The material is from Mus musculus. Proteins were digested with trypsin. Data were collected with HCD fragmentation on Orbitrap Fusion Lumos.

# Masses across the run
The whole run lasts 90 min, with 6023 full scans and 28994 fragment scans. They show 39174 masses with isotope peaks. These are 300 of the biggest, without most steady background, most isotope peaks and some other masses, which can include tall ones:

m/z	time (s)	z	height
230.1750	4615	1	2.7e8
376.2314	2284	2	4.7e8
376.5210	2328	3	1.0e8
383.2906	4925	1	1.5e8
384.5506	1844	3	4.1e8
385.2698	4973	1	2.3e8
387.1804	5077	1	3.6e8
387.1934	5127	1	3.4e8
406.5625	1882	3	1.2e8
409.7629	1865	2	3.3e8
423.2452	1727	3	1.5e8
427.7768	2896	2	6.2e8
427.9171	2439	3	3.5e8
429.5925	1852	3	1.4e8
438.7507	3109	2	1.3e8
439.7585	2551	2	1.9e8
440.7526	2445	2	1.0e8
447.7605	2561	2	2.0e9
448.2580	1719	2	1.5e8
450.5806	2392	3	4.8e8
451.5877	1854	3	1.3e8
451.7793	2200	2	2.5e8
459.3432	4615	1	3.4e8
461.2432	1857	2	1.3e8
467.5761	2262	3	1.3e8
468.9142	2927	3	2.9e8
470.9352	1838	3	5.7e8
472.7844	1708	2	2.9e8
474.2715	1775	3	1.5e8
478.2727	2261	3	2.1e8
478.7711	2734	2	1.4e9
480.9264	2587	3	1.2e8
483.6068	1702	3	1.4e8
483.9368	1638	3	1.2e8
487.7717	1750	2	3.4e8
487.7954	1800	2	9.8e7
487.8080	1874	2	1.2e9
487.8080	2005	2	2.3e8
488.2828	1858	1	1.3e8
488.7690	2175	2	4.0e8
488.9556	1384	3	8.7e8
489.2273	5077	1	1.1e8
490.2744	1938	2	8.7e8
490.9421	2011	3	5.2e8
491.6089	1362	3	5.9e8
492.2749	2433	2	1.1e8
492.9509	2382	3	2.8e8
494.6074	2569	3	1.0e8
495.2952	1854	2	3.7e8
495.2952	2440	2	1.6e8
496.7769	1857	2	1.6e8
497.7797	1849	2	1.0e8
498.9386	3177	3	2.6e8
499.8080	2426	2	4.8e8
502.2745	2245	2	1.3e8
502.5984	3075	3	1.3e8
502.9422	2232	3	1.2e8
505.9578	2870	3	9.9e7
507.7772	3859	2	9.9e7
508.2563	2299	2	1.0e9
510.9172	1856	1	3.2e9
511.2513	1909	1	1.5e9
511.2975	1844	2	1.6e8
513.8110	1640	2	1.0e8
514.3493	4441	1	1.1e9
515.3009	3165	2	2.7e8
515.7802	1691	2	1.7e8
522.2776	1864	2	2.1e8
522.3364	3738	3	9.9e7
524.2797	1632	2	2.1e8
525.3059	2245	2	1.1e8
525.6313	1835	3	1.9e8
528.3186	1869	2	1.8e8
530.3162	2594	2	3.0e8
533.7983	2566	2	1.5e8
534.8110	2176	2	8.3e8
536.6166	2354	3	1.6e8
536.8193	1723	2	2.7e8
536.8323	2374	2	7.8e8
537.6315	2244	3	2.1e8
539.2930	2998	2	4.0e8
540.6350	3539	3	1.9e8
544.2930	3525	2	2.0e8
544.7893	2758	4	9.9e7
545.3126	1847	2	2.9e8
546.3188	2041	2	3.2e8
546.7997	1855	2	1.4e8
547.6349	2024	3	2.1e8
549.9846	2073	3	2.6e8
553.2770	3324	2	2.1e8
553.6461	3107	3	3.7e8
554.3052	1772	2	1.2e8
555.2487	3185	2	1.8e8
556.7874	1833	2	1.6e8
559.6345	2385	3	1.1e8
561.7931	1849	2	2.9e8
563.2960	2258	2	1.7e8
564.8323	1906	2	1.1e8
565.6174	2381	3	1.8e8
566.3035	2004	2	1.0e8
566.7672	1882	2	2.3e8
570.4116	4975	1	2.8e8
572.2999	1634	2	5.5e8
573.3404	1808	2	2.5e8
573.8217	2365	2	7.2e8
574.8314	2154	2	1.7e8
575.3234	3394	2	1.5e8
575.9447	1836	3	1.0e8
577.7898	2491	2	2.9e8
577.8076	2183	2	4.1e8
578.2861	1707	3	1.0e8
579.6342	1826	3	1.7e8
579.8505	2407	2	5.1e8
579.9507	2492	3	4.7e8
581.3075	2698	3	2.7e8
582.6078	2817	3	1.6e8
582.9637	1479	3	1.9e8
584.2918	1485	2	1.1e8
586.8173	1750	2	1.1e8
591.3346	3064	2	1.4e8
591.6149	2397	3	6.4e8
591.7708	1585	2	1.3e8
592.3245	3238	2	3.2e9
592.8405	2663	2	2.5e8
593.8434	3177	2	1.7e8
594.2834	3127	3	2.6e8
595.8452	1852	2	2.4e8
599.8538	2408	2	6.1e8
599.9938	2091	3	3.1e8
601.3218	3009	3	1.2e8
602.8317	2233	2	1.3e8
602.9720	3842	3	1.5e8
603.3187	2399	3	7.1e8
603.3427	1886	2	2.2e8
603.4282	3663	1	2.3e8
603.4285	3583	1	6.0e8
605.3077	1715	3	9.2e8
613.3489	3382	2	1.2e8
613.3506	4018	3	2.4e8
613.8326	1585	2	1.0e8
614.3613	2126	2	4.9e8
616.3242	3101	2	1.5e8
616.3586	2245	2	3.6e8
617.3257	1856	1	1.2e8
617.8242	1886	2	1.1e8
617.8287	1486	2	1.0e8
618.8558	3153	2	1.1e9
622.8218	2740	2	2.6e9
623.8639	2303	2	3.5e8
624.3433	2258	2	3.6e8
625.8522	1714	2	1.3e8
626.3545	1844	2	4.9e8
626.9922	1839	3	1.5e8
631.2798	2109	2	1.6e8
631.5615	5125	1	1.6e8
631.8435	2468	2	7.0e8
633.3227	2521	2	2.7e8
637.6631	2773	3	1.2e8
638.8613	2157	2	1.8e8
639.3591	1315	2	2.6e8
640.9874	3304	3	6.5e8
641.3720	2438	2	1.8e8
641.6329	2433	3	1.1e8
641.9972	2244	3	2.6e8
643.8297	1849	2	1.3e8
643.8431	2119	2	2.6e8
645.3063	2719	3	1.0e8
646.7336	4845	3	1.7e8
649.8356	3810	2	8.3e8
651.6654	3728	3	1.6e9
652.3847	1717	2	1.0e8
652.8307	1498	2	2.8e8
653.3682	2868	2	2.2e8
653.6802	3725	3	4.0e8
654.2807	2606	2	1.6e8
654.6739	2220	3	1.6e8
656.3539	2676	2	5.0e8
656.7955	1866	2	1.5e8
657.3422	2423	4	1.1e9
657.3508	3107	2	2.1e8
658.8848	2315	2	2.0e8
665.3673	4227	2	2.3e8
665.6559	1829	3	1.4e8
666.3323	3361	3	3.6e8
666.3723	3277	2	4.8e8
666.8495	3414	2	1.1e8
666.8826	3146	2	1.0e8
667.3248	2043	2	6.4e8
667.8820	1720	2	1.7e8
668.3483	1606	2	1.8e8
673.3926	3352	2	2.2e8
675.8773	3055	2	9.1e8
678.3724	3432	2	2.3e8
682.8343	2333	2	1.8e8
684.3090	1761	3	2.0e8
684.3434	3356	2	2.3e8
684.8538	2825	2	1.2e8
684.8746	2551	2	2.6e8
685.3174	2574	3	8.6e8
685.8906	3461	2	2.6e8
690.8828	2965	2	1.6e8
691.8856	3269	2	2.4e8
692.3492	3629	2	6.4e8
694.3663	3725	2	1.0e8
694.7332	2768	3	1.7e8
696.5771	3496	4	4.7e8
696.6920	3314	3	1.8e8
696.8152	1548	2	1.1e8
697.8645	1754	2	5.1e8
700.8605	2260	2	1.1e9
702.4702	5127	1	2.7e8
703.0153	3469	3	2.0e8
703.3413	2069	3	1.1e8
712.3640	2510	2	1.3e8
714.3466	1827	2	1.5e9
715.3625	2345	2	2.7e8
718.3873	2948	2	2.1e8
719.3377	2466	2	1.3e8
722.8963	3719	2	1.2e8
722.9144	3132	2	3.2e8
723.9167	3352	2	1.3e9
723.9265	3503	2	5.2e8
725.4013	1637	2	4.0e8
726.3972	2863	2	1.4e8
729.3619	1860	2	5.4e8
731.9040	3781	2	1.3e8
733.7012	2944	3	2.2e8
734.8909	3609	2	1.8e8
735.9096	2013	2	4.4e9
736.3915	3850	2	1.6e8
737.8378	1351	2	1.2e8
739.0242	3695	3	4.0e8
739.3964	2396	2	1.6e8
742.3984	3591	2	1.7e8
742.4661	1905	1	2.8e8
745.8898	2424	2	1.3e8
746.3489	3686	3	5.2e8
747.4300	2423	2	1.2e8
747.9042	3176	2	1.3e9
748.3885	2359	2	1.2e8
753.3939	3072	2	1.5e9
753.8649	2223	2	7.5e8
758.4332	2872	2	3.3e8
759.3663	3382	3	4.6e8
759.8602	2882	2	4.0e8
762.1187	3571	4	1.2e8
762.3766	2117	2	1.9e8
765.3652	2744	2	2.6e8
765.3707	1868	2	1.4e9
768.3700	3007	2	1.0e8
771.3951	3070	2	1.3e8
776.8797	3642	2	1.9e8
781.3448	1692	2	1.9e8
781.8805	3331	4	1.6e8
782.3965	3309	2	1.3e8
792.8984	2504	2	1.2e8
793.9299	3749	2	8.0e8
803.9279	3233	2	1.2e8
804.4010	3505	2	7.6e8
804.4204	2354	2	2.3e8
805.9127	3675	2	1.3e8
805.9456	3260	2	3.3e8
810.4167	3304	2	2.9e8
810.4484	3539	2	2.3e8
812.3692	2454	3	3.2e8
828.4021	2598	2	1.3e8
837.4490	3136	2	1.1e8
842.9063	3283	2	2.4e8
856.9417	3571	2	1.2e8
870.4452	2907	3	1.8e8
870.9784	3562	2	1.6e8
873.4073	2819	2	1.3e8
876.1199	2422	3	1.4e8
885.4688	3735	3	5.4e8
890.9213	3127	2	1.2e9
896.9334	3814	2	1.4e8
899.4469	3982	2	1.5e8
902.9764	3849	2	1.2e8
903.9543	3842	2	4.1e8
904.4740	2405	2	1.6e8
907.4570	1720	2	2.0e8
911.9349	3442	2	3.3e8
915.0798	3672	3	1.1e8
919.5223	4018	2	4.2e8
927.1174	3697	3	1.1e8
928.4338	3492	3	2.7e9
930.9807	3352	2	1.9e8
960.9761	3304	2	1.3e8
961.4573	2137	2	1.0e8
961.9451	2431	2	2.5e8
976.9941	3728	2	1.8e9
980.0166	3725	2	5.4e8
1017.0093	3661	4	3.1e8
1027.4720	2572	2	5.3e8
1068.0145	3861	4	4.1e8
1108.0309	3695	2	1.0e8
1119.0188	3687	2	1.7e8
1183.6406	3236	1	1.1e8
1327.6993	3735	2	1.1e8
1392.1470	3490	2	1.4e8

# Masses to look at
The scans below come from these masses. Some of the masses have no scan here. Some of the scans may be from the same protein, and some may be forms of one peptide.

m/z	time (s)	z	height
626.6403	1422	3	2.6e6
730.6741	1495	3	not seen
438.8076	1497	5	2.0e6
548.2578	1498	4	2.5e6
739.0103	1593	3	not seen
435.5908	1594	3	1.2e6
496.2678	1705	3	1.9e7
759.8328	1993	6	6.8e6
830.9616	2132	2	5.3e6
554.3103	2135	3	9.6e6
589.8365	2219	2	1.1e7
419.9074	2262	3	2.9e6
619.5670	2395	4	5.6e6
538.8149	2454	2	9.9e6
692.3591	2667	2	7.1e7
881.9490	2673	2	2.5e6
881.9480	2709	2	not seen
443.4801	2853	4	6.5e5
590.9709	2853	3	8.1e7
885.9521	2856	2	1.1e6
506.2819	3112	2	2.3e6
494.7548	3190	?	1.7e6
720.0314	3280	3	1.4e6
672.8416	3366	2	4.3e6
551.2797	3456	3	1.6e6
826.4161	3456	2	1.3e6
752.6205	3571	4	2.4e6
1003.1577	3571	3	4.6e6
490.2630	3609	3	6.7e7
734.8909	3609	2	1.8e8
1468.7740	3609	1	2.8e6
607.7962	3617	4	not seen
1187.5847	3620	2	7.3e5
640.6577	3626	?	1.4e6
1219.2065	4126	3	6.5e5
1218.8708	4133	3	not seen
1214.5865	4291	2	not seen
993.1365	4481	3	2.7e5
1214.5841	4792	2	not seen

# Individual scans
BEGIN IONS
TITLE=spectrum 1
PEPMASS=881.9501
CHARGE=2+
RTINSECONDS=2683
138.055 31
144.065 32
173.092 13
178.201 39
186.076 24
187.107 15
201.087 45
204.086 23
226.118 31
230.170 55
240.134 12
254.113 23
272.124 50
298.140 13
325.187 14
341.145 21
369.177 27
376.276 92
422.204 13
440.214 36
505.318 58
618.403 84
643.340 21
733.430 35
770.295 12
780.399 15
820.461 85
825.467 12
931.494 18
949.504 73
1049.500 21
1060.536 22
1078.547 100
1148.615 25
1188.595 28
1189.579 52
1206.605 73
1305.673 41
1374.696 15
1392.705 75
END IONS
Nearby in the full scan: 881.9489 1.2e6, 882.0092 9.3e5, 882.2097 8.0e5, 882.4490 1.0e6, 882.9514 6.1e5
Rank 1: EAAVSVQEESDLEK(+229.16) [99%]
Fragment ions:
173.092  a2
187.107  int VS
201.087  b2
230.170  whole tag
254.113  b3-H2O
272.124  b3
376.276  y1
440.214  b5-H2O
505.318  y2
618.403  y3
733.430  y4
820.461  y5
931.494  y6-H2O
949.504  y6
1060.536  y7-H2O
1078.547  y7
1188.595  y8-H2O
1189.579  y8-NH3
1206.605  y8
1305.673  y9
1374.696  y10-H2O
1392.705  y10

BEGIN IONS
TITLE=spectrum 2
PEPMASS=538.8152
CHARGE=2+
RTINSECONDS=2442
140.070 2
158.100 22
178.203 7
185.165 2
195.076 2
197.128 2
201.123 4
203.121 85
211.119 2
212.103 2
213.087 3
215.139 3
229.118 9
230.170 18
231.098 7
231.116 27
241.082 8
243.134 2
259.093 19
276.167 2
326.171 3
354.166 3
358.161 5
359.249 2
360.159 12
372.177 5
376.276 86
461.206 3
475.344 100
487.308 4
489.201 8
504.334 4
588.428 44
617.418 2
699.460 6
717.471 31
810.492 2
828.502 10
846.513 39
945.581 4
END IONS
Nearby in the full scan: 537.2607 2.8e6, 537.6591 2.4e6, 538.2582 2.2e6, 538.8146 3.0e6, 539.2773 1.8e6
Rank 1: MVEEIVK(+229.16) [99%]
Fragment ions:
201.123  int VE-CO
203.121  a2
215.139  int EI-CO
229.118  int VE
230.170  whole tag
231.098  int EE-CO
231.116  b2
241.082  int EE-H2O
243.134  int EI
259.093  int EE
354.166  int EEI-H2O
358.161  int VEE
359.249  y1-NH3
360.159  b3
372.177  int EEI
376.276  y1
461.206  a4
475.344  y2
489.201  b4
588.428  y3
699.460  y4-H2O
717.471  y4
828.502  y5-H2O
846.513  y5
945.581  y6

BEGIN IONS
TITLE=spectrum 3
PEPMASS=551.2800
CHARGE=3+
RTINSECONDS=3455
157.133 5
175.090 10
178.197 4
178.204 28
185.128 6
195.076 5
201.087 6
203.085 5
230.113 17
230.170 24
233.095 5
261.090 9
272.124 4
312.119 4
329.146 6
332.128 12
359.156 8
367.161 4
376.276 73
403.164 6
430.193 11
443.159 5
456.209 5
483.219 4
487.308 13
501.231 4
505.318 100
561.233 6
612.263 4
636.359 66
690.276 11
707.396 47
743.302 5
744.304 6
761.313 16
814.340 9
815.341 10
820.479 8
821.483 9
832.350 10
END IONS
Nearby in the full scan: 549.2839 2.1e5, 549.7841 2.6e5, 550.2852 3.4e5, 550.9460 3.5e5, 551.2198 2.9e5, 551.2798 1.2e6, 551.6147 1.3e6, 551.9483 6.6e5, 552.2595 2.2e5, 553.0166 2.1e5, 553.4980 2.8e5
Rank 1: TQEAMEAALAMEK(+229.16) [99%]
Fragment ions:
157.133  int AL-CO
175.090  int AM-CO
185.128  int AL
201.087  int EA
203.085  int AM
230.113  b2
230.170  whole tag
233.095  int ME-CO
261.090  int ME
272.124  int EAA
329.146  int QEA
332.128  int EAM
359.156  b3
376.276  y1
403.164  int AMEA
430.193  b4
487.308  y2-H2O
505.318  y2
561.233  b5
636.359  y3
690.276  b6
707.396  y4
743.302  b7-H2O
761.313  b7
814.340  b8-H2O
820.479  y5
832.350  b8

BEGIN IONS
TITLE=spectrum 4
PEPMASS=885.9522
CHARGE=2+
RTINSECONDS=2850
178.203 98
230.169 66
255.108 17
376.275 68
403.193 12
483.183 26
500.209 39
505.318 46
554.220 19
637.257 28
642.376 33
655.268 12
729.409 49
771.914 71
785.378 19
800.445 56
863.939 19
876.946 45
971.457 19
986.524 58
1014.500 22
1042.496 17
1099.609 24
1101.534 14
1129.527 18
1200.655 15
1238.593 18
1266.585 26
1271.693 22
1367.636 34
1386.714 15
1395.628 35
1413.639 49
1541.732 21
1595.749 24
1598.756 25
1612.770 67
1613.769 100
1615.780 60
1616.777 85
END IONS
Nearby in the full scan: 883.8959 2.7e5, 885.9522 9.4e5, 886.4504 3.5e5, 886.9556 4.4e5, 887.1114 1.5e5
Rank 1: (+42.01)-ADRDATLWASHEK(+229.16) [99%]
Fragment ions:
230.169  whole tag
376.275  y1
483.183  b4-NH3
500.209  b4
505.318  y2
554.220  b5-NH3
642.376  y3
655.268  b6-NH3
729.409  y4
771.914  y11++
785.378  b7
800.445  y5
876.946  precursor-H2O++
971.457  b8
986.524  y6
1014.500  a9
1042.496  b9
1099.609  y7
1101.534  a10
1129.527  b10
1200.655  y8
1238.593  a11
1266.585  b11
1271.693  y9
1367.636  a12
1386.714  y10
1395.628  b12

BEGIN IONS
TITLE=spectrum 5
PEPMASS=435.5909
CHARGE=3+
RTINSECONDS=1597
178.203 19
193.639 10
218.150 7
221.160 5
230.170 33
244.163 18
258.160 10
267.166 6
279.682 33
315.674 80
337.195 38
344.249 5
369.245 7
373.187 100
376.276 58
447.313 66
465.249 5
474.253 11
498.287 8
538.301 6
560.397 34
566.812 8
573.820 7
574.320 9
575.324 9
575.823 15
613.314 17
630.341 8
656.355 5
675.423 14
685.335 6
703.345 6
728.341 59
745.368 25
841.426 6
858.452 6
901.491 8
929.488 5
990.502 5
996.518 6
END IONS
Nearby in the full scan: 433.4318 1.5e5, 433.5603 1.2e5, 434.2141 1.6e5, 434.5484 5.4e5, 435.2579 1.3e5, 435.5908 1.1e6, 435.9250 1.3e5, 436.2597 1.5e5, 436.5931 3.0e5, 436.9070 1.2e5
Rank 1: (+229.16)-REDDIAK(+229.16) [99%]
Fragment ions:
193.639  b1++
230.170  whole tag
258.160  b2++
315.674  b3++
373.187  b4++
376.276  y1
447.313  y2
465.249  b6++
498.287  b2-NH3
560.397  y3
613.314  b3-NH3
630.341  b3
675.423  y4
728.341  b4-NH3
745.368  b4
841.426  b5-NH3
858.452  b5
901.491  y6-H2O
929.488  b6

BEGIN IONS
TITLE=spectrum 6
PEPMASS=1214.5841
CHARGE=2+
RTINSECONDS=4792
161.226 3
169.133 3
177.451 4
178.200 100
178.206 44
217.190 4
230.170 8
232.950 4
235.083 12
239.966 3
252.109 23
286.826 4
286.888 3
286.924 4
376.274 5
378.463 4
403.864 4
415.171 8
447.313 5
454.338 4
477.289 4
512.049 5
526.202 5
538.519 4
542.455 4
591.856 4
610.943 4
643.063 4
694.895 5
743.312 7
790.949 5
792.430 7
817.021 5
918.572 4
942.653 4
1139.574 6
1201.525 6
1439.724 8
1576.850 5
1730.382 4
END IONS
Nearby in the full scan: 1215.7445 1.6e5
Rank 1: NHYQAEVFSVNFAESEEAK(+229.16) [90%]
Fragment ions:
230.170  whole tag
235.083  b2-NH3
252.109  b2
376.274  y1
415.171  b3
447.313  y2
526.202  b4-NH3
743.312  b6
792.430  y5
1139.574  y8
1439.724  y11

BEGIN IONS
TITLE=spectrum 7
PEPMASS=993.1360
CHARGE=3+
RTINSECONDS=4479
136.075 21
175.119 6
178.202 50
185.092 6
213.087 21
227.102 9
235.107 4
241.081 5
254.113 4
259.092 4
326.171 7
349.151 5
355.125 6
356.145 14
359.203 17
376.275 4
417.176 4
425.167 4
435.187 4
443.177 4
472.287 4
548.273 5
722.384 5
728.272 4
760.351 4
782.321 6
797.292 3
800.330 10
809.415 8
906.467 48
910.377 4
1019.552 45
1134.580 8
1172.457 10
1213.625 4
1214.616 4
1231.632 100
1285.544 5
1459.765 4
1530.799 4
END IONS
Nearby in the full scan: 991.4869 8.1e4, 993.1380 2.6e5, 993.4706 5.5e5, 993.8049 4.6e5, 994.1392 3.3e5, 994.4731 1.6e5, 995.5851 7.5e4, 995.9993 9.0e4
Rank 1: EENPEESIEDIYANIPDLPSSYIPSR [99%]
Fragment ions:
136.075  Imm-Y
175.119  y1
185.092  int PS
213.087  int PD
227.102  int PE
235.107  int YA
241.081  b2-H2O
259.092  b2
326.171  int IPD
349.151  int YAN
355.125  b3-H2O
356.145  int PEE
359.203  y3
435.187  int PSSY
443.177  int PEES
472.287  y4
548.273  int PSSYI
722.384  y6
728.272  b6
797.292  b7-H2O
809.415  y7
906.467  y8
910.377  b8-H2O
1019.552  y9
1134.580  y10
1172.457  b10
1213.625  y11-H2O
1231.632  y11
1285.544  b11

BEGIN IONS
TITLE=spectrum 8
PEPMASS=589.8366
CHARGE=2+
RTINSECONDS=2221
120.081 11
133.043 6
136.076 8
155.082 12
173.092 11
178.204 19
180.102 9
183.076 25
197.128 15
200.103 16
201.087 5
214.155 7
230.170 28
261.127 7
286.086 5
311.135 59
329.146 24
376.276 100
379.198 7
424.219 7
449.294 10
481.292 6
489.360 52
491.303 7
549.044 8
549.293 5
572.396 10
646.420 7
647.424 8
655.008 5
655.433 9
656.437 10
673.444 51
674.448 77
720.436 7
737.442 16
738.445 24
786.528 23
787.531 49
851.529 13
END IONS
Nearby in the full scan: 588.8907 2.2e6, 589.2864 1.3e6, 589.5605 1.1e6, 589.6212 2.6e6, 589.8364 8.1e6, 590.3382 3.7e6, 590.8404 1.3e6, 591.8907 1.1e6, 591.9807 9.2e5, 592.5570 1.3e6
Rank 1: EAQLM(+15.99)TLK(+229.16) [99%]
Fragment ions:
173.092  a2
183.076  b2-H2O
200.103  int AQ
201.087  b2
230.170  whole tag
261.127  int LM(+15.99)
311.135  b3-H2O
329.146  b3
376.276  y1
424.219  b4-H2O
489.360  y2
572.396  y3-H2O
673.444  y4-CH4SO
737.442  y4
786.528  y5-CH4SO

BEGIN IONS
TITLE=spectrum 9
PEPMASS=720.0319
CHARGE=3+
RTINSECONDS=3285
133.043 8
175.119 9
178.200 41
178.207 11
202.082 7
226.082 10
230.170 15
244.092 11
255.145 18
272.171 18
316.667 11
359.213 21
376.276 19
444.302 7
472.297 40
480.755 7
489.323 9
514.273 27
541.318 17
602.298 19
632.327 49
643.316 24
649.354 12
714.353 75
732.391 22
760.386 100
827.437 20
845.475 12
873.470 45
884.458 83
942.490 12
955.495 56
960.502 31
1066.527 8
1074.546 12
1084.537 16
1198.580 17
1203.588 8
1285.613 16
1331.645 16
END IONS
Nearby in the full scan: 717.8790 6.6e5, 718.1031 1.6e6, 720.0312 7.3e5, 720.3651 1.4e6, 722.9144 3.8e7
Rank 1: (+229.16)-EIC(+57.02)QLSNEAGIAENQPR [99%]
Fragment ions:
133.043  Imm-C(cam)
175.119  y1
202.082  int SN
226.082  int NE-H2O
230.170  whole tag
244.092  int NE
255.145  y2-NH3
272.171  y2
359.213  b1
444.302  a2
472.297  b2
514.273  y4
632.327  b3
643.316  y5
714.353  y6
732.391  a4
760.386  b4
827.437  y7
845.475  a5
873.470  b5
884.458  y8
942.490  b6-H2O
955.495  y9
960.502  b6
1066.527  y10-H2O
1074.546  b7
1084.537  y10
1198.580  y11
1203.588  b8
1285.613  y12
1331.645  b10

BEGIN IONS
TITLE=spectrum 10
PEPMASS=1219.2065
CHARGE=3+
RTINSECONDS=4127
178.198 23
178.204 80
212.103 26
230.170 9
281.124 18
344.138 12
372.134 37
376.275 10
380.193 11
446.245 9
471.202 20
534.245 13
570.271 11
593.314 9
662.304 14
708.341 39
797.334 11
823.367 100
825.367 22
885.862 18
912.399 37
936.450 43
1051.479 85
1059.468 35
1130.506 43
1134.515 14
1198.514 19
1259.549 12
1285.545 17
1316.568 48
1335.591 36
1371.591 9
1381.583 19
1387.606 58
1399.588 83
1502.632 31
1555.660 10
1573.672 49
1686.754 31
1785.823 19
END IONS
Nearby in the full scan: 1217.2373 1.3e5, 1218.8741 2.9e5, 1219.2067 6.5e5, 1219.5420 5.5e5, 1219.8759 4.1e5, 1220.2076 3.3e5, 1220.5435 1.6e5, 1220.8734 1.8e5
Rank 1: (+229.16)-SEFDDIDM(+15.99)SNPNC(+57.02)VVIADAGEAFSYQNMNR with an M+1 precursor [99%]
Fragment ions:
212.103  int NP
230.170  whole tag
372.134  int PNC(+57.02)
446.245  b2
471.202  int PNC(+57.02)V
534.245  y4
570.271  int PNC(+57.02)VV
593.314  b3
662.304  y5
708.341  b4
823.367  b5
825.367  y6
912.399  y7
936.450  b6
1051.479  b7
1059.468  y8
1130.506  y9
1134.515  b8-CH4SO
1198.514  b8
1259.549  y10
1285.545  b9
1316.568  y11
1335.591  b10-CH4SO
1371.591  a10
1381.583  b10-H2O
1387.606  y12
1399.588  b10
1502.632  y13
1555.660  y14-H2O
1573.672  y14
1686.754  y15
1785.823  y16

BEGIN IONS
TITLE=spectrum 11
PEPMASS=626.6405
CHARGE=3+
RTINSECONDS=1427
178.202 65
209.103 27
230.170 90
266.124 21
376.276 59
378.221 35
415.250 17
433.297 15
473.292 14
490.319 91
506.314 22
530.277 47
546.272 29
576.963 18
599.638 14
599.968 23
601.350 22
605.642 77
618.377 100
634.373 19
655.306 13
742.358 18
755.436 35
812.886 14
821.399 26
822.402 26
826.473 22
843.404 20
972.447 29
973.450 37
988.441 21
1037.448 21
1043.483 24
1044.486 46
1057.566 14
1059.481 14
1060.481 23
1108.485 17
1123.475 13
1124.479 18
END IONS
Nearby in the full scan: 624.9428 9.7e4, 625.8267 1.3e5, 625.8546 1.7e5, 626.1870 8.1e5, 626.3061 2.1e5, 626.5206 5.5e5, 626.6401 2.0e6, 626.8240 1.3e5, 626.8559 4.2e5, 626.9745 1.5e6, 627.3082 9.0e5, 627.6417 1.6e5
Rank 1: (+229.16)-GQDM(+31.99)ETEAHQNK(+229.16) [90%]
Fragment ions:
230.170  whole tag
376.276  y1
378.221  y4++
415.250  b2
473.292  y2-NH3
490.319  y2
530.277  b3
601.350  y3-NH3
618.377  y3
755.436  y4
826.473  y5
1123.475  b8
1124.479  b8 isotope

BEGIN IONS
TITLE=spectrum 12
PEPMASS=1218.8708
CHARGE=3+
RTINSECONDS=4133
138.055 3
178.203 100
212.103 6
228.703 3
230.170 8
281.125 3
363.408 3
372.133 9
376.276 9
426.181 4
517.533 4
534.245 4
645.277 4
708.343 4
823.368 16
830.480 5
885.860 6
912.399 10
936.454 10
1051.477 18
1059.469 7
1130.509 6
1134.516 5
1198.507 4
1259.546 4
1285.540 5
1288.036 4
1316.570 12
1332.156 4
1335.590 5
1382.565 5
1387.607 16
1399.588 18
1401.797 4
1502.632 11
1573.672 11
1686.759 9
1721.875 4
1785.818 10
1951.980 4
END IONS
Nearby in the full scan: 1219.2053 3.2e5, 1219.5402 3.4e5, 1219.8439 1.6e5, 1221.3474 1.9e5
Rank 1: (+229.16)-SEFDDIDM(+15.99)SNPNC(+57.02)VVIADAGEAFSYQNMNR [99%]
Fragment ions:
212.103  int NP
230.170  whole tag
372.133  int PNC(+57.02)
534.245  y4
645.277  y5-NH3
708.343  b4
823.368  b5
912.399  y7
936.454  b6
1051.477  b7
1059.469  y8
1130.509  y9
1134.516  b8-CH4SO
1198.507  b8
1259.546  y10
1285.540  b9
1316.570  y11
1335.590  b10-CH4SO
1382.565  b10-NH3
1387.607  y12
1399.588  b10
1502.632  y13
1573.672  y14
1686.759  y15
1785.818  y16

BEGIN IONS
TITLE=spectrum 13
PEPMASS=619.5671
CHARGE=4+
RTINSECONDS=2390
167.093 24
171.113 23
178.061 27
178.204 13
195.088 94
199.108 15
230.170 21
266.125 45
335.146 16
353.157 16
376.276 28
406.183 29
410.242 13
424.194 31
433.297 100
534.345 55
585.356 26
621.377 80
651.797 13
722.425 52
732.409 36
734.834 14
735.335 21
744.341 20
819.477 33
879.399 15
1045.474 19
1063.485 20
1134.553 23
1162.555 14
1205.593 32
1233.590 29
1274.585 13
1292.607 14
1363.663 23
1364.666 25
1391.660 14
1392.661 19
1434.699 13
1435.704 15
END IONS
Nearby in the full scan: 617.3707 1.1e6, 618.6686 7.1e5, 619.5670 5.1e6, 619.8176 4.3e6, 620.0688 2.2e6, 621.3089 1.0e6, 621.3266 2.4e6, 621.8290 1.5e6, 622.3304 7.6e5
Rank 1: GHASAPYFGREEPSVAPTSTGK(+229.16) [99%]
Fragment ions:
167.093  a2
171.113  int VA
195.088  b2
199.108  int PT
230.170  whole tag
266.125  b3
335.146  b4-H2O
353.157  b4
376.276  y1
406.183  b5-H2O
410.242  y6++
424.194  b5
433.297  y2
534.345  y3
621.377  y4
651.797  b12++
722.425  y5
734.834  b14-H2O++
735.335  b14-H2O++ isotope
819.477  y6

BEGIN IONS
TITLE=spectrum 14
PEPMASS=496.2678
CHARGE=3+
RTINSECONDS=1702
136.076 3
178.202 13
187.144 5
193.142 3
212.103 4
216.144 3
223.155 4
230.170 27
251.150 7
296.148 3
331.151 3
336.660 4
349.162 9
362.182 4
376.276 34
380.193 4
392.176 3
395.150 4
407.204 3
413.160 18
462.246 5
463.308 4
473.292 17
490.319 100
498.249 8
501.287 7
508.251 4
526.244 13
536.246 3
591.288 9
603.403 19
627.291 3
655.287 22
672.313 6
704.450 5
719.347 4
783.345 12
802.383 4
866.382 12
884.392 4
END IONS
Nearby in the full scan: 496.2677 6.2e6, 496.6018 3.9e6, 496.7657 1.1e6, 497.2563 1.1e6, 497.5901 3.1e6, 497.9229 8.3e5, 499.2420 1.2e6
Rank 1: M(+15.99)QHLEQTLNK(+229.16) [90%]; or MQH(+15.99)LEQTLNK(+229.16) [10%]
The doubt is over which residue is modified.
Fragment ions (best match):
212.103  b2-CH4SO
223.155  int HL-CO
230.170  whole tag
251.150  int HL
349.162  b3-CH4SO
362.182  int HLE-H2O
376.276  y1
380.193  int HLE
392.176  b6++
395.150  b3-H2O
413.160  b3
462.246  b4-CH4SO
473.292  y2-NH3
490.319  y2
498.249  a4
508.251  int QHLE
526.244  b4
591.288  b5-CH4SO
603.403  y3
627.291  a5
655.287  b5
704.450  y4
719.347  b6-CH4SO
783.345  b6
866.382  b7-H2O
884.392  b7

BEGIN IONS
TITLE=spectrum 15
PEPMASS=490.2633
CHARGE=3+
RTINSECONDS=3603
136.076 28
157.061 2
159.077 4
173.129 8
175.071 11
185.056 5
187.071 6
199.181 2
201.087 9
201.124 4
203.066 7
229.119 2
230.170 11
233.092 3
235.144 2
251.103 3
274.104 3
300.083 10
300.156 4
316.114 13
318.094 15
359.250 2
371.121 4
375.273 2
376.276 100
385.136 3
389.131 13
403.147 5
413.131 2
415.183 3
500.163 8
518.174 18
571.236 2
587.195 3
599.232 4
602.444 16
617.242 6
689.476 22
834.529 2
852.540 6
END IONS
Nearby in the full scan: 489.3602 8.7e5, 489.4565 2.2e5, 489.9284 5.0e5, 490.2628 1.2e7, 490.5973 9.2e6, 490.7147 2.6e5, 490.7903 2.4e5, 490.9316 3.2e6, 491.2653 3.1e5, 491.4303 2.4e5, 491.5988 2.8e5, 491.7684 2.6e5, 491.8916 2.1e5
Rank 1: DSDAEVYSIIK(+229.16) [99%]
Fragment ions:
136.076  Imm-Y
159.077  int DA-CO
173.129  int SI-CO
175.071  a2
185.056  b2-H2O
187.071  int DA
201.087  int AE
201.124  int SI
203.066  b2
229.119  int EV
230.170  whole tag
233.092  int YS-H2O
251.103  int YS
274.104  int SDA
300.083  b3-H2O
300.156  int AEV
316.114  int DAE
318.094  b3
359.250  y1-NH3
371.121  b4-H2O
376.276  y1
389.131  b4
403.147  int SDAE
415.183  int DAEV
500.163  b5-H2O
518.174  b5
599.232  b6-H2O
602.444  y3
617.242  b6
689.476  y4
834.529  y5-H2O
852.540  y5

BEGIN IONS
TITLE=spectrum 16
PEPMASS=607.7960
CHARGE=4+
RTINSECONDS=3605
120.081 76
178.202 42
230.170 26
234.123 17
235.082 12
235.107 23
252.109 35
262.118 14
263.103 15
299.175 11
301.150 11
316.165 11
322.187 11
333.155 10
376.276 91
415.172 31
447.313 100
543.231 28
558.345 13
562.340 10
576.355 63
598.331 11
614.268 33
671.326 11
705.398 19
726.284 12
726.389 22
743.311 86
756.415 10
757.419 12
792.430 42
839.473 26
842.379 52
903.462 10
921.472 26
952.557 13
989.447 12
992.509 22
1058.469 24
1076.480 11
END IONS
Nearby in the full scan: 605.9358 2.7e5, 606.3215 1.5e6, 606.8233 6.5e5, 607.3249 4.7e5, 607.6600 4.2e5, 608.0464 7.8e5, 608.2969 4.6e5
Same neutral mass as scan 6, in a different charge state, but 20 min earlier. Recurring here: scan 6's b2, b3, b6, y1, y2 and y5.
Rank 1: NHYQAEVFSVNFAESEEAK(+229.16) [99%]
Fragment ions:
120.081  Imm-F
230.170  whole tag
234.123  int NF-CO
235.082  b2-NH3
235.107  int FS
252.109  b2
262.118  int NF
301.150  int SVN
333.155  int NFA
376.276  y1
415.172  b3
447.313  y2
543.231  b4
558.345  y3-H2O
576.355  y3
614.268  b5
705.398  y4
726.284  b6-NH3
743.311  b6
792.430  y5
842.379  b7
903.462  y6-H2O
921.472  y6
989.447  b8
992.509  y7
1058.469  b9-H2O
1076.480  b9

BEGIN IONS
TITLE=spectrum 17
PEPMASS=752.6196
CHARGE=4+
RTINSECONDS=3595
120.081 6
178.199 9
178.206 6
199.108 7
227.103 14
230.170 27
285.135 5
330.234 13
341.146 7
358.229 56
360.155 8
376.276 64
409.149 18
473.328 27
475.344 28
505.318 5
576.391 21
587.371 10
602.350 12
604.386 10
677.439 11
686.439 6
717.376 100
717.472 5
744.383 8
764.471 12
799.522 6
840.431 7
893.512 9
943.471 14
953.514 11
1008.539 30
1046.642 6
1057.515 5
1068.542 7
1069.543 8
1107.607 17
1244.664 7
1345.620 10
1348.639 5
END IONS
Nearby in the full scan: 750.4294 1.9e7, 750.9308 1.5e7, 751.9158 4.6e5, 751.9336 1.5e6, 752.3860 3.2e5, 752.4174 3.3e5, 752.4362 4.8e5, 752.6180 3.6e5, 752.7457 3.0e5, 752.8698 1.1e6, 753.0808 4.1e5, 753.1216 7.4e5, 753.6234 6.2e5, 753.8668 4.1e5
Rank 1: (+229.16)-QPFDPENTEEAEFHVDESTTVK(+229.16) [99%]
Fragment ions:
120.081  Imm-F
199.108  int PE-CO
227.103  int PE
230.170  whole tag
285.135  int FH
330.234  a1
341.146  int PEN
358.229  b1
360.155  int PFD
376.276  y1
475.344  y2
576.391  y3
602.350  b3
677.439  y4
717.376  b4
764.471  y5
893.512  y6
943.471  b6
1008.539  y7
1057.515  b7
1107.607  y8
1244.664  y9

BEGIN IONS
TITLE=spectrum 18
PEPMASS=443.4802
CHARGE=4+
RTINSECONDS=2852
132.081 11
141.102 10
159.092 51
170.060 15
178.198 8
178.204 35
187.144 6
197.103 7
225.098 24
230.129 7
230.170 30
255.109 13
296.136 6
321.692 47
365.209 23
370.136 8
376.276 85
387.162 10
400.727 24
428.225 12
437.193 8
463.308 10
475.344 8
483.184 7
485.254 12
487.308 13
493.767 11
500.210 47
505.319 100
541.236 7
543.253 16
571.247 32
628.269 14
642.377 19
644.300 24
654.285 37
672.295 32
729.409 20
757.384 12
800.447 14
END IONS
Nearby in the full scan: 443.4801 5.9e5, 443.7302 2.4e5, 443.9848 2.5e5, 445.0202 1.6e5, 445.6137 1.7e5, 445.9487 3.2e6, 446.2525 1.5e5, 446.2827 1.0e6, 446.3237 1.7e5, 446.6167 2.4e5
The same neutral mass as scan 4, at another charge and at about the same time. Shared peaks include that scan's b4, y1, y2, y3, y4 and y5.
Rank 1: (+42.01)-ADRDATLWASHEK(+229.16) [99%]
Fragment ions:
159.092  Imm-W
197.103  int SH-CO
225.098  int SH
230.170  whole tag
296.136  int ASH
321.692  y3++
365.209  y4++
376.276  y1
387.162  int DRD
400.727  y5++
483.184  b4-NH3
485.254  y6-NH3++
487.308  y2-H2O
493.767  y6++
500.210  b4
505.319  y2
543.253  a5
571.247  b5
642.377  y3
644.300  a6
654.285  b6-H2O
672.295  b6
729.409  y4
800.447  y5

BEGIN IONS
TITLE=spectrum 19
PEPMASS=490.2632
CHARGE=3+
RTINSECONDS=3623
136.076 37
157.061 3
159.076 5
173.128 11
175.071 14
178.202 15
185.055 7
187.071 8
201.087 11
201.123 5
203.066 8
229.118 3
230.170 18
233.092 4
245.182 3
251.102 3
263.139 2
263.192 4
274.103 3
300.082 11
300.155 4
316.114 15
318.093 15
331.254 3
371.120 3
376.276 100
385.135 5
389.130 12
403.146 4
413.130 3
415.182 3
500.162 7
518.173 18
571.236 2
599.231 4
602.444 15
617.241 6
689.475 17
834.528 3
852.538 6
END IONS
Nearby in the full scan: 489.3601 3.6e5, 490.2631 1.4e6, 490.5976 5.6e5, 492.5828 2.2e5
The same precursor as scan 15 and at about the same time. Recurring here: scan 15's b3, b4, b5, b6, y1, y3, y4 and y5.
Rank 1: DSDAEVYSIIK(+229.16) [99%]
Fragment ions:
136.076  Imm-Y
159.076  int DA-CO
173.128  int SI-CO
175.071  a2
185.055  b2-H2O
187.071  int DA
201.087  int AE
201.123  int SI
203.066  b2
229.118  int EV
230.170  whole tag
233.092  int YS-H2O
245.182  y2++
251.102  int YS
263.139  int VY
274.103  int SDA
300.082  b3-H2O
300.155  int AEV
316.114  int DAE
318.093  b3
371.120  b4-H2O
376.276  y1
389.130  b4
403.146  int SDAE
415.182  int DAEV
500.162  b5-H2O
518.173  b5
599.231  b6-H2O
602.444  y3
617.241  b6
689.475  y4
834.528  y5-H2O
852.538  y5

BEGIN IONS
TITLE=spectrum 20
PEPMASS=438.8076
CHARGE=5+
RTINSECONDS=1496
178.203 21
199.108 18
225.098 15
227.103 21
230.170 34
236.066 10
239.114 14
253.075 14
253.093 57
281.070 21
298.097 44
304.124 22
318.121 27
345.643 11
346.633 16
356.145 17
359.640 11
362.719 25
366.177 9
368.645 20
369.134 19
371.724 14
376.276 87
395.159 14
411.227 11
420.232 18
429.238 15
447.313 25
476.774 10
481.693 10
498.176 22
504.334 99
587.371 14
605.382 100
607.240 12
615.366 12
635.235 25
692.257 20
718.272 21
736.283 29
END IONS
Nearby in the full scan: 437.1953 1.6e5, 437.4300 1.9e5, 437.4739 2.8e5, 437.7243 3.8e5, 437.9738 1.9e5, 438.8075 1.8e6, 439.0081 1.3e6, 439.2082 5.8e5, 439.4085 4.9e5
Rank 1: C(+57.02)HAEHTPEEEIDHTGAK(+229.16) [99%]
Fragment ions:
199.108  int TP
225.098  int DH-CO
227.103  int PE
230.170  whole tag
239.114  int HT
253.093  int DH
298.097  b2
318.121  b5++
356.145  int PEE
359.640  b6-H2O++
362.719  y5-H2O++
366.177  int IDH
368.645  b6++
369.134  b3
371.724  y5++
376.276  y1
420.232  y6-H2O++
429.238  y6++
447.313  y2
476.774  y7-H2O++
481.693  b8++
498.176  b4
504.334  y3
587.371  y4-H2O
605.382  y4
607.240  a5
635.235  b5
718.272  b6-H2O
736.283  b6

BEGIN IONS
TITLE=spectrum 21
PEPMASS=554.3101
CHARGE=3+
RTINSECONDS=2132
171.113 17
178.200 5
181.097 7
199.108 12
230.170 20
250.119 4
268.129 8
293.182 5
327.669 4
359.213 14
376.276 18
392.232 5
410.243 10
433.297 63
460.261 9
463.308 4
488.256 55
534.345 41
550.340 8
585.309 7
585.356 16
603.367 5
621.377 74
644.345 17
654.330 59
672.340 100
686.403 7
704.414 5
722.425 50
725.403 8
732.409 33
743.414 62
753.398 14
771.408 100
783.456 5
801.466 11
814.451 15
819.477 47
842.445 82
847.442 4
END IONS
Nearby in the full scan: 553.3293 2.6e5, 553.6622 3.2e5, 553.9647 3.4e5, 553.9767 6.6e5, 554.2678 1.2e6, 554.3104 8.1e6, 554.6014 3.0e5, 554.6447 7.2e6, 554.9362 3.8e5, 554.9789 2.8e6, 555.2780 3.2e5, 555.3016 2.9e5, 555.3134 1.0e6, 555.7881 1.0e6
Against scan 13, this peptide measures about 814.33 Da lighter. The peaks in common include that scan's y1, y2, y3, y4, y5, y6 and y6++.
Rank 1: (+229.16)-EEPSVAPTSTGK(+229.16) [99%]
Fragment ions:
171.113  int VA
181.097  int PT-H2O
199.108  int PT
230.170  whole tag
359.213  b1
376.276  y1
410.243  y6++
433.297  y2
460.261  a2
488.256  b2
534.345  y3
585.309  b3
603.367  y4-H2O
621.377  y4
644.345  a4
654.330  b4-H2O
672.340  b4
704.414  y5-H2O
722.425  y5
743.414  a5
753.398  b5-H2O
771.408  b5
801.466  y6-H2O
814.451  a6
819.477  y6
842.445  b6

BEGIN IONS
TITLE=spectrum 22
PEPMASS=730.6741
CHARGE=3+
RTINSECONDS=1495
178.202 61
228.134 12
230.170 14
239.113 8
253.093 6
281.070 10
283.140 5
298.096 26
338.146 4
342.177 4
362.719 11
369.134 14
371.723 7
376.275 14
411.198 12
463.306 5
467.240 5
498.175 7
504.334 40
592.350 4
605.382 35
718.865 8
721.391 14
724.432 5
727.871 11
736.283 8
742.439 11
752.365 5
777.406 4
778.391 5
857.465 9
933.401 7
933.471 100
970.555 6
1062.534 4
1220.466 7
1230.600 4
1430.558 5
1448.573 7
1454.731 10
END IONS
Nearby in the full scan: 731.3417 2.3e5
Same neutral mass as scan 20, in a different charge state and at about the same time. The peaks in common include that scan's b2, b3, b4, b6, y1, y3, y4 and y5++.
Rank 1: C(+57.02)HAEHTPEEEIDHTGAK(+229.16) [99%]
Fragment ions:
230.170  whole tag
239.113  int HT
253.093  int DH
298.096  b2
338.146  int HAE
362.719  y5-H2O++
369.134  b3
371.723  y5++
376.275  y1
498.175  b4
504.334  y3
605.382  y4
718.865  y11-H2O++
724.432  y5-H2O
727.871  y11++
736.283  b6
742.439  y5
778.391  y12++
857.465  y6
970.555  y7
1220.466  b10
1430.558  b12-H2O
1448.573  b12
1454.731  y11

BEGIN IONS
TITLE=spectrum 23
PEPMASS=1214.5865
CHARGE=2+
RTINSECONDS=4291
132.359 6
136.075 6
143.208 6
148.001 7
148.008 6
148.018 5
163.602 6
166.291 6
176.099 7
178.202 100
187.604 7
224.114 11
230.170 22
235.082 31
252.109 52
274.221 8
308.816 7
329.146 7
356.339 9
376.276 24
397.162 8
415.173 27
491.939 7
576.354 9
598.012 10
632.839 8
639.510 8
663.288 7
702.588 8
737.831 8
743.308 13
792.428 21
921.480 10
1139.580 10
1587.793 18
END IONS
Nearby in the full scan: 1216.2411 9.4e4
The same neutral mass as scan 16, at another charge, but 11 min later. The peaks in common include scan 16's b2, b3, b6, y1, y3, y5 and y6.
Rank 1: NHYQAEVFSVNFAESEEAK(+229.16) [90%]
Fragment ions:
136.075  Imm-Y
224.114  a2
230.170  whole tag
235.082  b2-NH3
252.109  b2
329.146  int QAE
376.276  y1
397.162  b3-H2O
415.173  b3
576.354  y3
743.308  b6
792.428  y5
921.480  y6
1139.580  y8

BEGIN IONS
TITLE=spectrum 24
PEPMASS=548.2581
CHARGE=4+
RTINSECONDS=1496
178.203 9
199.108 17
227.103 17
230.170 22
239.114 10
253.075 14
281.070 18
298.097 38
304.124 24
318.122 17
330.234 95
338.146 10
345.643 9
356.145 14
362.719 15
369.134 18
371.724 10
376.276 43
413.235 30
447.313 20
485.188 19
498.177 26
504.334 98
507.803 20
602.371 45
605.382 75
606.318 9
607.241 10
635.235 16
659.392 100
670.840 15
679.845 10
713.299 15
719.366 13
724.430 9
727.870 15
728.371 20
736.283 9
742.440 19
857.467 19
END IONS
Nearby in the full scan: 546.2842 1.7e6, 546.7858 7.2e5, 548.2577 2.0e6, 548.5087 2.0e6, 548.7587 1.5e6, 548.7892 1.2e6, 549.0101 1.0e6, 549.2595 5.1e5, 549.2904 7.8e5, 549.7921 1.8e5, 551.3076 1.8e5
Same neutral mass as scan 20, at another charge and at about the same time. Shared peaks include scan 20's b5, b5++, b6, y1, y2, y3, y4 and y5++.
Rank 1: C(+57.02)HAEHTPEEEIDHTGAK(+229.16) [99%]
Fragment ions:
199.108  int TP
227.103  int PE
230.170  whole tag
239.114  int HT
298.097  b2
318.122  b5++
338.146  int HAE
356.145  int PEE
362.719  y5-H2O++
369.134  b3
371.724  y5++
376.276  y1
447.313  y2
485.188  int PEEE
498.177  b4
504.334  y3
605.382  y4
607.241  a5
635.235  b5
713.299  int PEEEID
724.430  y5-H2O
727.870  y11++
728.371  y11++ isotope
736.283  b6
742.440  y5
857.467  y6

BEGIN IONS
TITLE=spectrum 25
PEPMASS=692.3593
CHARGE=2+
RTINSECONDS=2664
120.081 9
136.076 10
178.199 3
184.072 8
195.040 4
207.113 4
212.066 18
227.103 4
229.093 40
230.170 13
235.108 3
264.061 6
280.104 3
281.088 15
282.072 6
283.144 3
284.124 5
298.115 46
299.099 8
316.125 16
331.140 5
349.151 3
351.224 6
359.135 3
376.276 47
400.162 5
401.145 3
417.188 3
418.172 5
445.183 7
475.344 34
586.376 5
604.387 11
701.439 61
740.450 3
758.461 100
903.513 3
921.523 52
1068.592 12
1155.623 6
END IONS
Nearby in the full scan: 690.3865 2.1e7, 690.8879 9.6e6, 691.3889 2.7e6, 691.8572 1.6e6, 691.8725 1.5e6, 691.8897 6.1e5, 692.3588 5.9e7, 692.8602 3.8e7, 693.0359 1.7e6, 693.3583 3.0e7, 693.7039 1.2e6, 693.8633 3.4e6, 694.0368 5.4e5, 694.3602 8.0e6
Rank 1: NNSFYGPEVK(+229.16) [99%]
Fragment ions:
120.081  Imm-F
136.076  Imm-Y
207.113  int SF-CO
212.066  b2-NH3
227.103  int PE
229.093  b2
230.170  whole tag
235.108  int SF
284.124  int GPE
298.115  b3-H2O
299.099  b3-NH3
316.125  b3
331.140  int NSF-H2O
349.151  int NSF
376.276  y1
445.183  b4-H2O
475.344  y2
586.376  y3-H2O
604.387  y3
701.439  y4
740.450  y5-H2O
758.461  y5
903.513  y6-H2O
921.523  y6
1068.592  y7
1155.623  y8

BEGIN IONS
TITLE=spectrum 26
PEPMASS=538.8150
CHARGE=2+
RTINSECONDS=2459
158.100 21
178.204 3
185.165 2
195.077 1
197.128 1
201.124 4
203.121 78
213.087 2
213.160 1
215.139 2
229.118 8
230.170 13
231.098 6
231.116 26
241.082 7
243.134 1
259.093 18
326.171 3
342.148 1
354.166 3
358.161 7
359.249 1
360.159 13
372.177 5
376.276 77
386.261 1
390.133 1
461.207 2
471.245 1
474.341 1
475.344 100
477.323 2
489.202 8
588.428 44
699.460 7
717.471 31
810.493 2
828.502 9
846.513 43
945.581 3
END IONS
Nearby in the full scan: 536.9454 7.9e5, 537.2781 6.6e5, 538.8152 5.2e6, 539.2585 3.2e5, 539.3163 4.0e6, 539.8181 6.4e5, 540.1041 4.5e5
The same precursor as scan 2 and at about the same time. Recurring here: scan 2's b3, b4, y1, y2, y3, y4, y5 and y6.
Rank 1: MVEEIVK(+229.16) [99%]
Fragment ions:
185.165  int IV-CO
201.124  int VE-CO
203.121  a2
213.160  int IV
215.139  int EI-CO
229.118  int VE
230.170  whole tag
231.098  int EE-CO
231.116  b2
241.082  int EE-H2O
243.134  int EI
259.093  int EE
342.148  b3-H2O
354.166  int EEI-H2O
358.161  int VEE
359.249  y1-NH3
360.159  b3
372.177  int EEI
376.276  y1
461.207  a4
471.245  int VEEI
475.344  y2
489.202  b4
588.428  y3
699.460  y4-H2O
717.471  y4
828.502  y5-H2O
846.513  y5
945.581  y6

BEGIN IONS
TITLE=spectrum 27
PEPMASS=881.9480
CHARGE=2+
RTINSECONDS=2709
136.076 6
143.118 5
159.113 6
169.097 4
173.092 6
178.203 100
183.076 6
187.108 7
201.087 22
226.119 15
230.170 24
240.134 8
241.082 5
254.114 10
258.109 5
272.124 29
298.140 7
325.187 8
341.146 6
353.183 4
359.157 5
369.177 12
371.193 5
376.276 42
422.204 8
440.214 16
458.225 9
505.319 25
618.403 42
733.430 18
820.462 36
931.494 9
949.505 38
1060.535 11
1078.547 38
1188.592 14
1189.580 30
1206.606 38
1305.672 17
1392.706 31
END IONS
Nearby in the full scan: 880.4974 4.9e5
The same precursor as scan 1 and at about the same time. Shared peaks include scan 1's y3, y4, y5, y6, y7, y8, y9 and y10.
Rank 1: EAAVSVQEESDLEK(+229.16) [99%]
Fragment ions:
159.113  int VS-CO
169.097  int VS-H2O
173.092  a2
183.076  b2-H2O
187.108  int VS
201.087  b2
230.170  whole tag
254.114  b3-H2O
258.109  int QE
272.124  b3
353.183  b4-H2O
371.193  b4
376.276  y1
440.214  b5-H2O
458.225  b5
505.319  y2
618.403  y3
733.430  y4
820.462  y5
931.494  y6-H2O
949.505  y6
1060.535  y7-H2O
1078.547  y7
1188.592  y8-H2O
1189.580  y8-NH3
1206.606  y8
1305.672  y9
1392.706  y10

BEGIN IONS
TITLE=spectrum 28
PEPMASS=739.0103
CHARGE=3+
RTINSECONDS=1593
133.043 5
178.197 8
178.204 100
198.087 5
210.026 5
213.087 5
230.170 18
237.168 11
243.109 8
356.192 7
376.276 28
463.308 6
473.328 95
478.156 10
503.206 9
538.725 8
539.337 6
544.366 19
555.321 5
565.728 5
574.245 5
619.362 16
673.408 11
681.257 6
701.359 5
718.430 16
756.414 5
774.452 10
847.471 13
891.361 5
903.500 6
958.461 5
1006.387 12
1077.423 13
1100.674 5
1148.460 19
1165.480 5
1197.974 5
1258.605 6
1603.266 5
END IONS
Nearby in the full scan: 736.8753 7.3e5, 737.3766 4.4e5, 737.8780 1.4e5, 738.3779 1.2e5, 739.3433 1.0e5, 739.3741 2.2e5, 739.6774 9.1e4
Rank 1: QNLEGDHNDAAM(+15.99)ETEAPK(+229.16) [99%]
Fragment ions:
230.170  whole tag
237.168  y2++
243.109  b2
356.192  b3
376.276  y1
473.328  y2
503.206  b9-H2O++
538.725  b10-H2O++
544.366  y3
574.245  b11-H2O++
673.408  y4
774.452  y5
891.361  b8-NH3
903.500  y6
1006.387  b9-NH3
1077.423  b10-NH3
1148.460  b11-NH3
1165.480  b11

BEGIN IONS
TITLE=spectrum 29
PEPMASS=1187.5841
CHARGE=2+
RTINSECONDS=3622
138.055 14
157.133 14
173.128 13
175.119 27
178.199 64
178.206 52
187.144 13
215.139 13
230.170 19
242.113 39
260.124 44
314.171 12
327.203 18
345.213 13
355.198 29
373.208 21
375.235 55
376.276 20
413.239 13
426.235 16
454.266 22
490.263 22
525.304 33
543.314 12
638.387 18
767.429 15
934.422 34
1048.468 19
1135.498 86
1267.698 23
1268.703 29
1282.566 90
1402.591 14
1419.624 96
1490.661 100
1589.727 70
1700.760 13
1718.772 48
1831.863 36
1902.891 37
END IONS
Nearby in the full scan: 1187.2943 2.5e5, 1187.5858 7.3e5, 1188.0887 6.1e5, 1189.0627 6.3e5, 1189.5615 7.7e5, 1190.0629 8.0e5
Rank 1: TGTIVALEVAHFSNGGNSEDLSR [99%]
Fragment ions:
175.119  y1
187.144  int TI-CO
215.139  int TI
242.113  b3-H2O
260.124  b3
314.171  int ALE
345.213  a4
355.198  b4-H2O
373.208  b4
375.235  y3
413.239  int VALE
454.266  b5-H2O
490.263  y4
525.304  b6-H2O
543.314  b6
638.387  b7-H2O
767.429  b8-H2O
934.422  y9
1048.468  y10
1135.498  y11
1282.566  y12
1402.591  y13-NH3
1419.624  y13
1490.661  y14
1589.727  y15
1700.760  y16-H2O
1718.772  y16
1831.863  y17
1902.891  y18

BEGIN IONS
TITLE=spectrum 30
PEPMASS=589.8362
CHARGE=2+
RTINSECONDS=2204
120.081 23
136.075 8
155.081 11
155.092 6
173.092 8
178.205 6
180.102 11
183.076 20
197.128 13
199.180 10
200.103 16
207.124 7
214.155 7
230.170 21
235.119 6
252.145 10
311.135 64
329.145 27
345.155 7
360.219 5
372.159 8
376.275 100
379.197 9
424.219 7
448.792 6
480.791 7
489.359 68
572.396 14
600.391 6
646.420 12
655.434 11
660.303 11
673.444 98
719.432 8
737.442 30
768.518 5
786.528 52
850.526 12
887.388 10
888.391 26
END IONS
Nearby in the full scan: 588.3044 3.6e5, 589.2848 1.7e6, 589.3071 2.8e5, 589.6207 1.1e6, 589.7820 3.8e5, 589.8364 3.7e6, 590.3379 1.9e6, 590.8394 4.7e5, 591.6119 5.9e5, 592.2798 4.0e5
Same precursor as scan 8 and at about the same time. Shared peaks include scan 8's b3, y1, y2 and y4.
Rank 1: EAQLM(+15.99)TLK(+229.16) [99%]
Fragment ions:
173.092  a2
183.076  b2-H2O
200.103  int AQ
230.170  whole tag
311.135  b3-H2O
329.145  b3
360.219  y4-H2O++
376.275  y1
424.219  b4-H2O
480.791  y6-H2O++
489.359  y2
572.396  y3-H2O
673.444  y4-CH4SO
719.432  y4-H2O
737.442  y4
786.528  y5-CH4SO
850.526  y5

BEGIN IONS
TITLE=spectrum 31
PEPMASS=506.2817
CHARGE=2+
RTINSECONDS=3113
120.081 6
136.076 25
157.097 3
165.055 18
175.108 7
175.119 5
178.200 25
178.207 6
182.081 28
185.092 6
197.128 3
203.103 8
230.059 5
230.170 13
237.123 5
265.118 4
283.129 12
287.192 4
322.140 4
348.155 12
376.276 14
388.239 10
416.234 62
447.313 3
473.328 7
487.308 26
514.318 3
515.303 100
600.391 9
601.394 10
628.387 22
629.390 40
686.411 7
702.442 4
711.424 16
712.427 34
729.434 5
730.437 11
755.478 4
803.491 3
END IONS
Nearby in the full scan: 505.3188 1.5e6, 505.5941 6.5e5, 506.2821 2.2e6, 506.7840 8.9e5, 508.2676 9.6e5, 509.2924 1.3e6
Rank 1: (+229.16)-GEVITTY [99%]
Fragment ions:
136.076  Imm-Y
175.108  int TT-CO
182.081  y1
185.092  int TT-H2O
203.103  int TT
230.170  whole tag
265.118  y2-H2O
283.129  y2
287.192  b1
388.239  a2
416.234  b2
487.308  a3
515.303  b3
600.391  a4
628.387  b4
711.424  b5-H2O
729.434  b5

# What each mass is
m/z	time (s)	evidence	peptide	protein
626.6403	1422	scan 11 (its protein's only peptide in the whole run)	(+229.16)-GQDM(+31.99)ETEAHQNK(+229.16)	Tmed2 (rests on one peptide)
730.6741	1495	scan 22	C(+57.02)HAEHTPEEEIDHTGAK(+229.16)	Hspa4l
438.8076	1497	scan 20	C(+57.02)HAEHTPEEEIDHTGAK(+229.16)	Hspa4l
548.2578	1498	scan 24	C(+57.02)HAEHTPEEEIDHTGAK(+229.16)	Hspa4l
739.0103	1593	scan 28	QNLEGDHNDAAM(+15.99)ETEAPK(+229.16)	Hspa4l
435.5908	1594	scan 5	(+229.16)-REDDIAK(+229.16)	Xdh
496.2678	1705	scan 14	M(+15.99)QHLEQTLNK(+229.16) (site uncertain)	Serpina1d (or a close relative)
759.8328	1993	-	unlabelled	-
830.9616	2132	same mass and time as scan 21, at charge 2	(+229.16)-EEPSVAPTSTGK(+229.16)	Ndufaf2
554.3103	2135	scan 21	(+229.16)-EEPSVAPTSTGK(+229.16)	Ndufaf2
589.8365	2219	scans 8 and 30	EAQLM(+15.99)TLK(+229.16)	Gpd2
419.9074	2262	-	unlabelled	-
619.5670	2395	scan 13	GHASAPYFGREEPSVAPTSTGK(+229.16)	Ndufaf2
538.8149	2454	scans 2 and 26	MVEEIVK(+229.16)	Fgg
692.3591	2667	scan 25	NNSFYGPEVK(+229.16)	Xdh
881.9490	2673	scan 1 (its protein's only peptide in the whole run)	EAAVSVQEESDLEK(+229.16)	Dync1i2 (rests on one peptide)
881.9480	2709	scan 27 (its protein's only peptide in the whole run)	EAAVSVQEESDLEK(+229.16)	Dync1i2 (rests on one peptide)
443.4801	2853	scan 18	(+42.01)-ADRDATLWASHEK(+229.16)	Shmt1
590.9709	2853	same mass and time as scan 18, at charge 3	(+42.01)-ADRDATLWASHEK(+229.16)	Shmt1
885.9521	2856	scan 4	(+42.01)-ADRDATLWASHEK(+229.16)	Shmt1
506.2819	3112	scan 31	(+229.16)-GEVITTY	Aldh7a1
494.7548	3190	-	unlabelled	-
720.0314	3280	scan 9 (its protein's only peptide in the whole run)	(+229.16)-EIC(+57.02)QLSNEAGIAENQPR	Pop1 (rests on one peptide)
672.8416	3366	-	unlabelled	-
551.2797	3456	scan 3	TQEAMEAALAMEK(+229.16)	Ftl1
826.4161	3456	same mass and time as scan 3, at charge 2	TQEAMEAALAMEK(+229.16)	Ftl1
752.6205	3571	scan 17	(+229.16)-QPFDPENTEEAEFHVDESTTVK(+229.16)	Serpina1d
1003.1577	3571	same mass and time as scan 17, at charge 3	(+229.16)-QPFDPENTEEAEFHVDESTTVK(+229.16)	Serpina1d
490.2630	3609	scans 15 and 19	DSDAEVYSIIK(+229.16)	Shmt1
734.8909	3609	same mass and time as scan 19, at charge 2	DSDAEVYSIIK(+229.16)	Shmt1
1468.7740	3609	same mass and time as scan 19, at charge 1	DSDAEVYSIIK(+229.16)	Shmt1
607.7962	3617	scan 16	NHYQAEVFSVNFAESEEAK(+229.16)	Serpina1d (or a close relative)
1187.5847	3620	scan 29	TGTIVALEVAHFSNGGNSEDLSR	Xdh
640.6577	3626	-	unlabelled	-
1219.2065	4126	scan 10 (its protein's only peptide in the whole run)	(+229.16)-SEFDDIDM(+15.99)SNPNC(+57.02)VVIADAGEAFSYQNMNR with an M+1 precursor	Lhpp (rests on one peptide)
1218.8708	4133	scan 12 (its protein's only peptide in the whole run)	(+229.16)-SEFDDIDM(+15.99)SNPNC(+57.02)VVIADAGEAFSYQNMNR	Lhpp (rests on one peptide)
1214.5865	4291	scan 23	NHYQAEVFSVNFAESEEAK(+229.16)	Serpina1d (or a close relative)
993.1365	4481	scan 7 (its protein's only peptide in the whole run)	EENPEESIEDIYANIPDLPSSYIPSR	Palmd (rests on one peptide)
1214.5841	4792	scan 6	NHYQAEVFSVNFAESEEAK(+229.16)	Serpina1d (or a close relative)

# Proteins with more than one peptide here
- Scans 4, 15, 18 and 19: 2 peptides of Serine hydroxymethyltransferase, cytosolic (Shmt1, P50431). These scans cover residues 2-14 and 22-32 of its 478 residues.
- Scans 5, 25 and 29: 3 peptides of Xanthine dehydrogenase/oxidase (Xdh, Q00519). These scans cover residues 429-435, 707-716 and 856-878 of its 1335 residues.
- Scans 6, 14, 16, 17 and 23: 3 peptides of Alpha-1-antitrypsin 1-4 (Serpina1d, Q00897). These scans cover residues 154-172, 214-235 and 278-287 of its 413 residues. 2 of the peptides could also come from a close relative.
- Scans 13 and 21: 2 peptides of NADH dehydrogenase [ubiquinone] 1 alpha subcomplex assembly factor 2 (Ndufaf2, Q59J78). These scans cover residues 130-151 of its 168 residues.
- Scans 20, 22, 24 and 28: 2 peptides of Heat shock 70 kDa protein 4L (Hspa4l, P48722). These scans cover residues 501-518 and 540-556 of its 838 residues.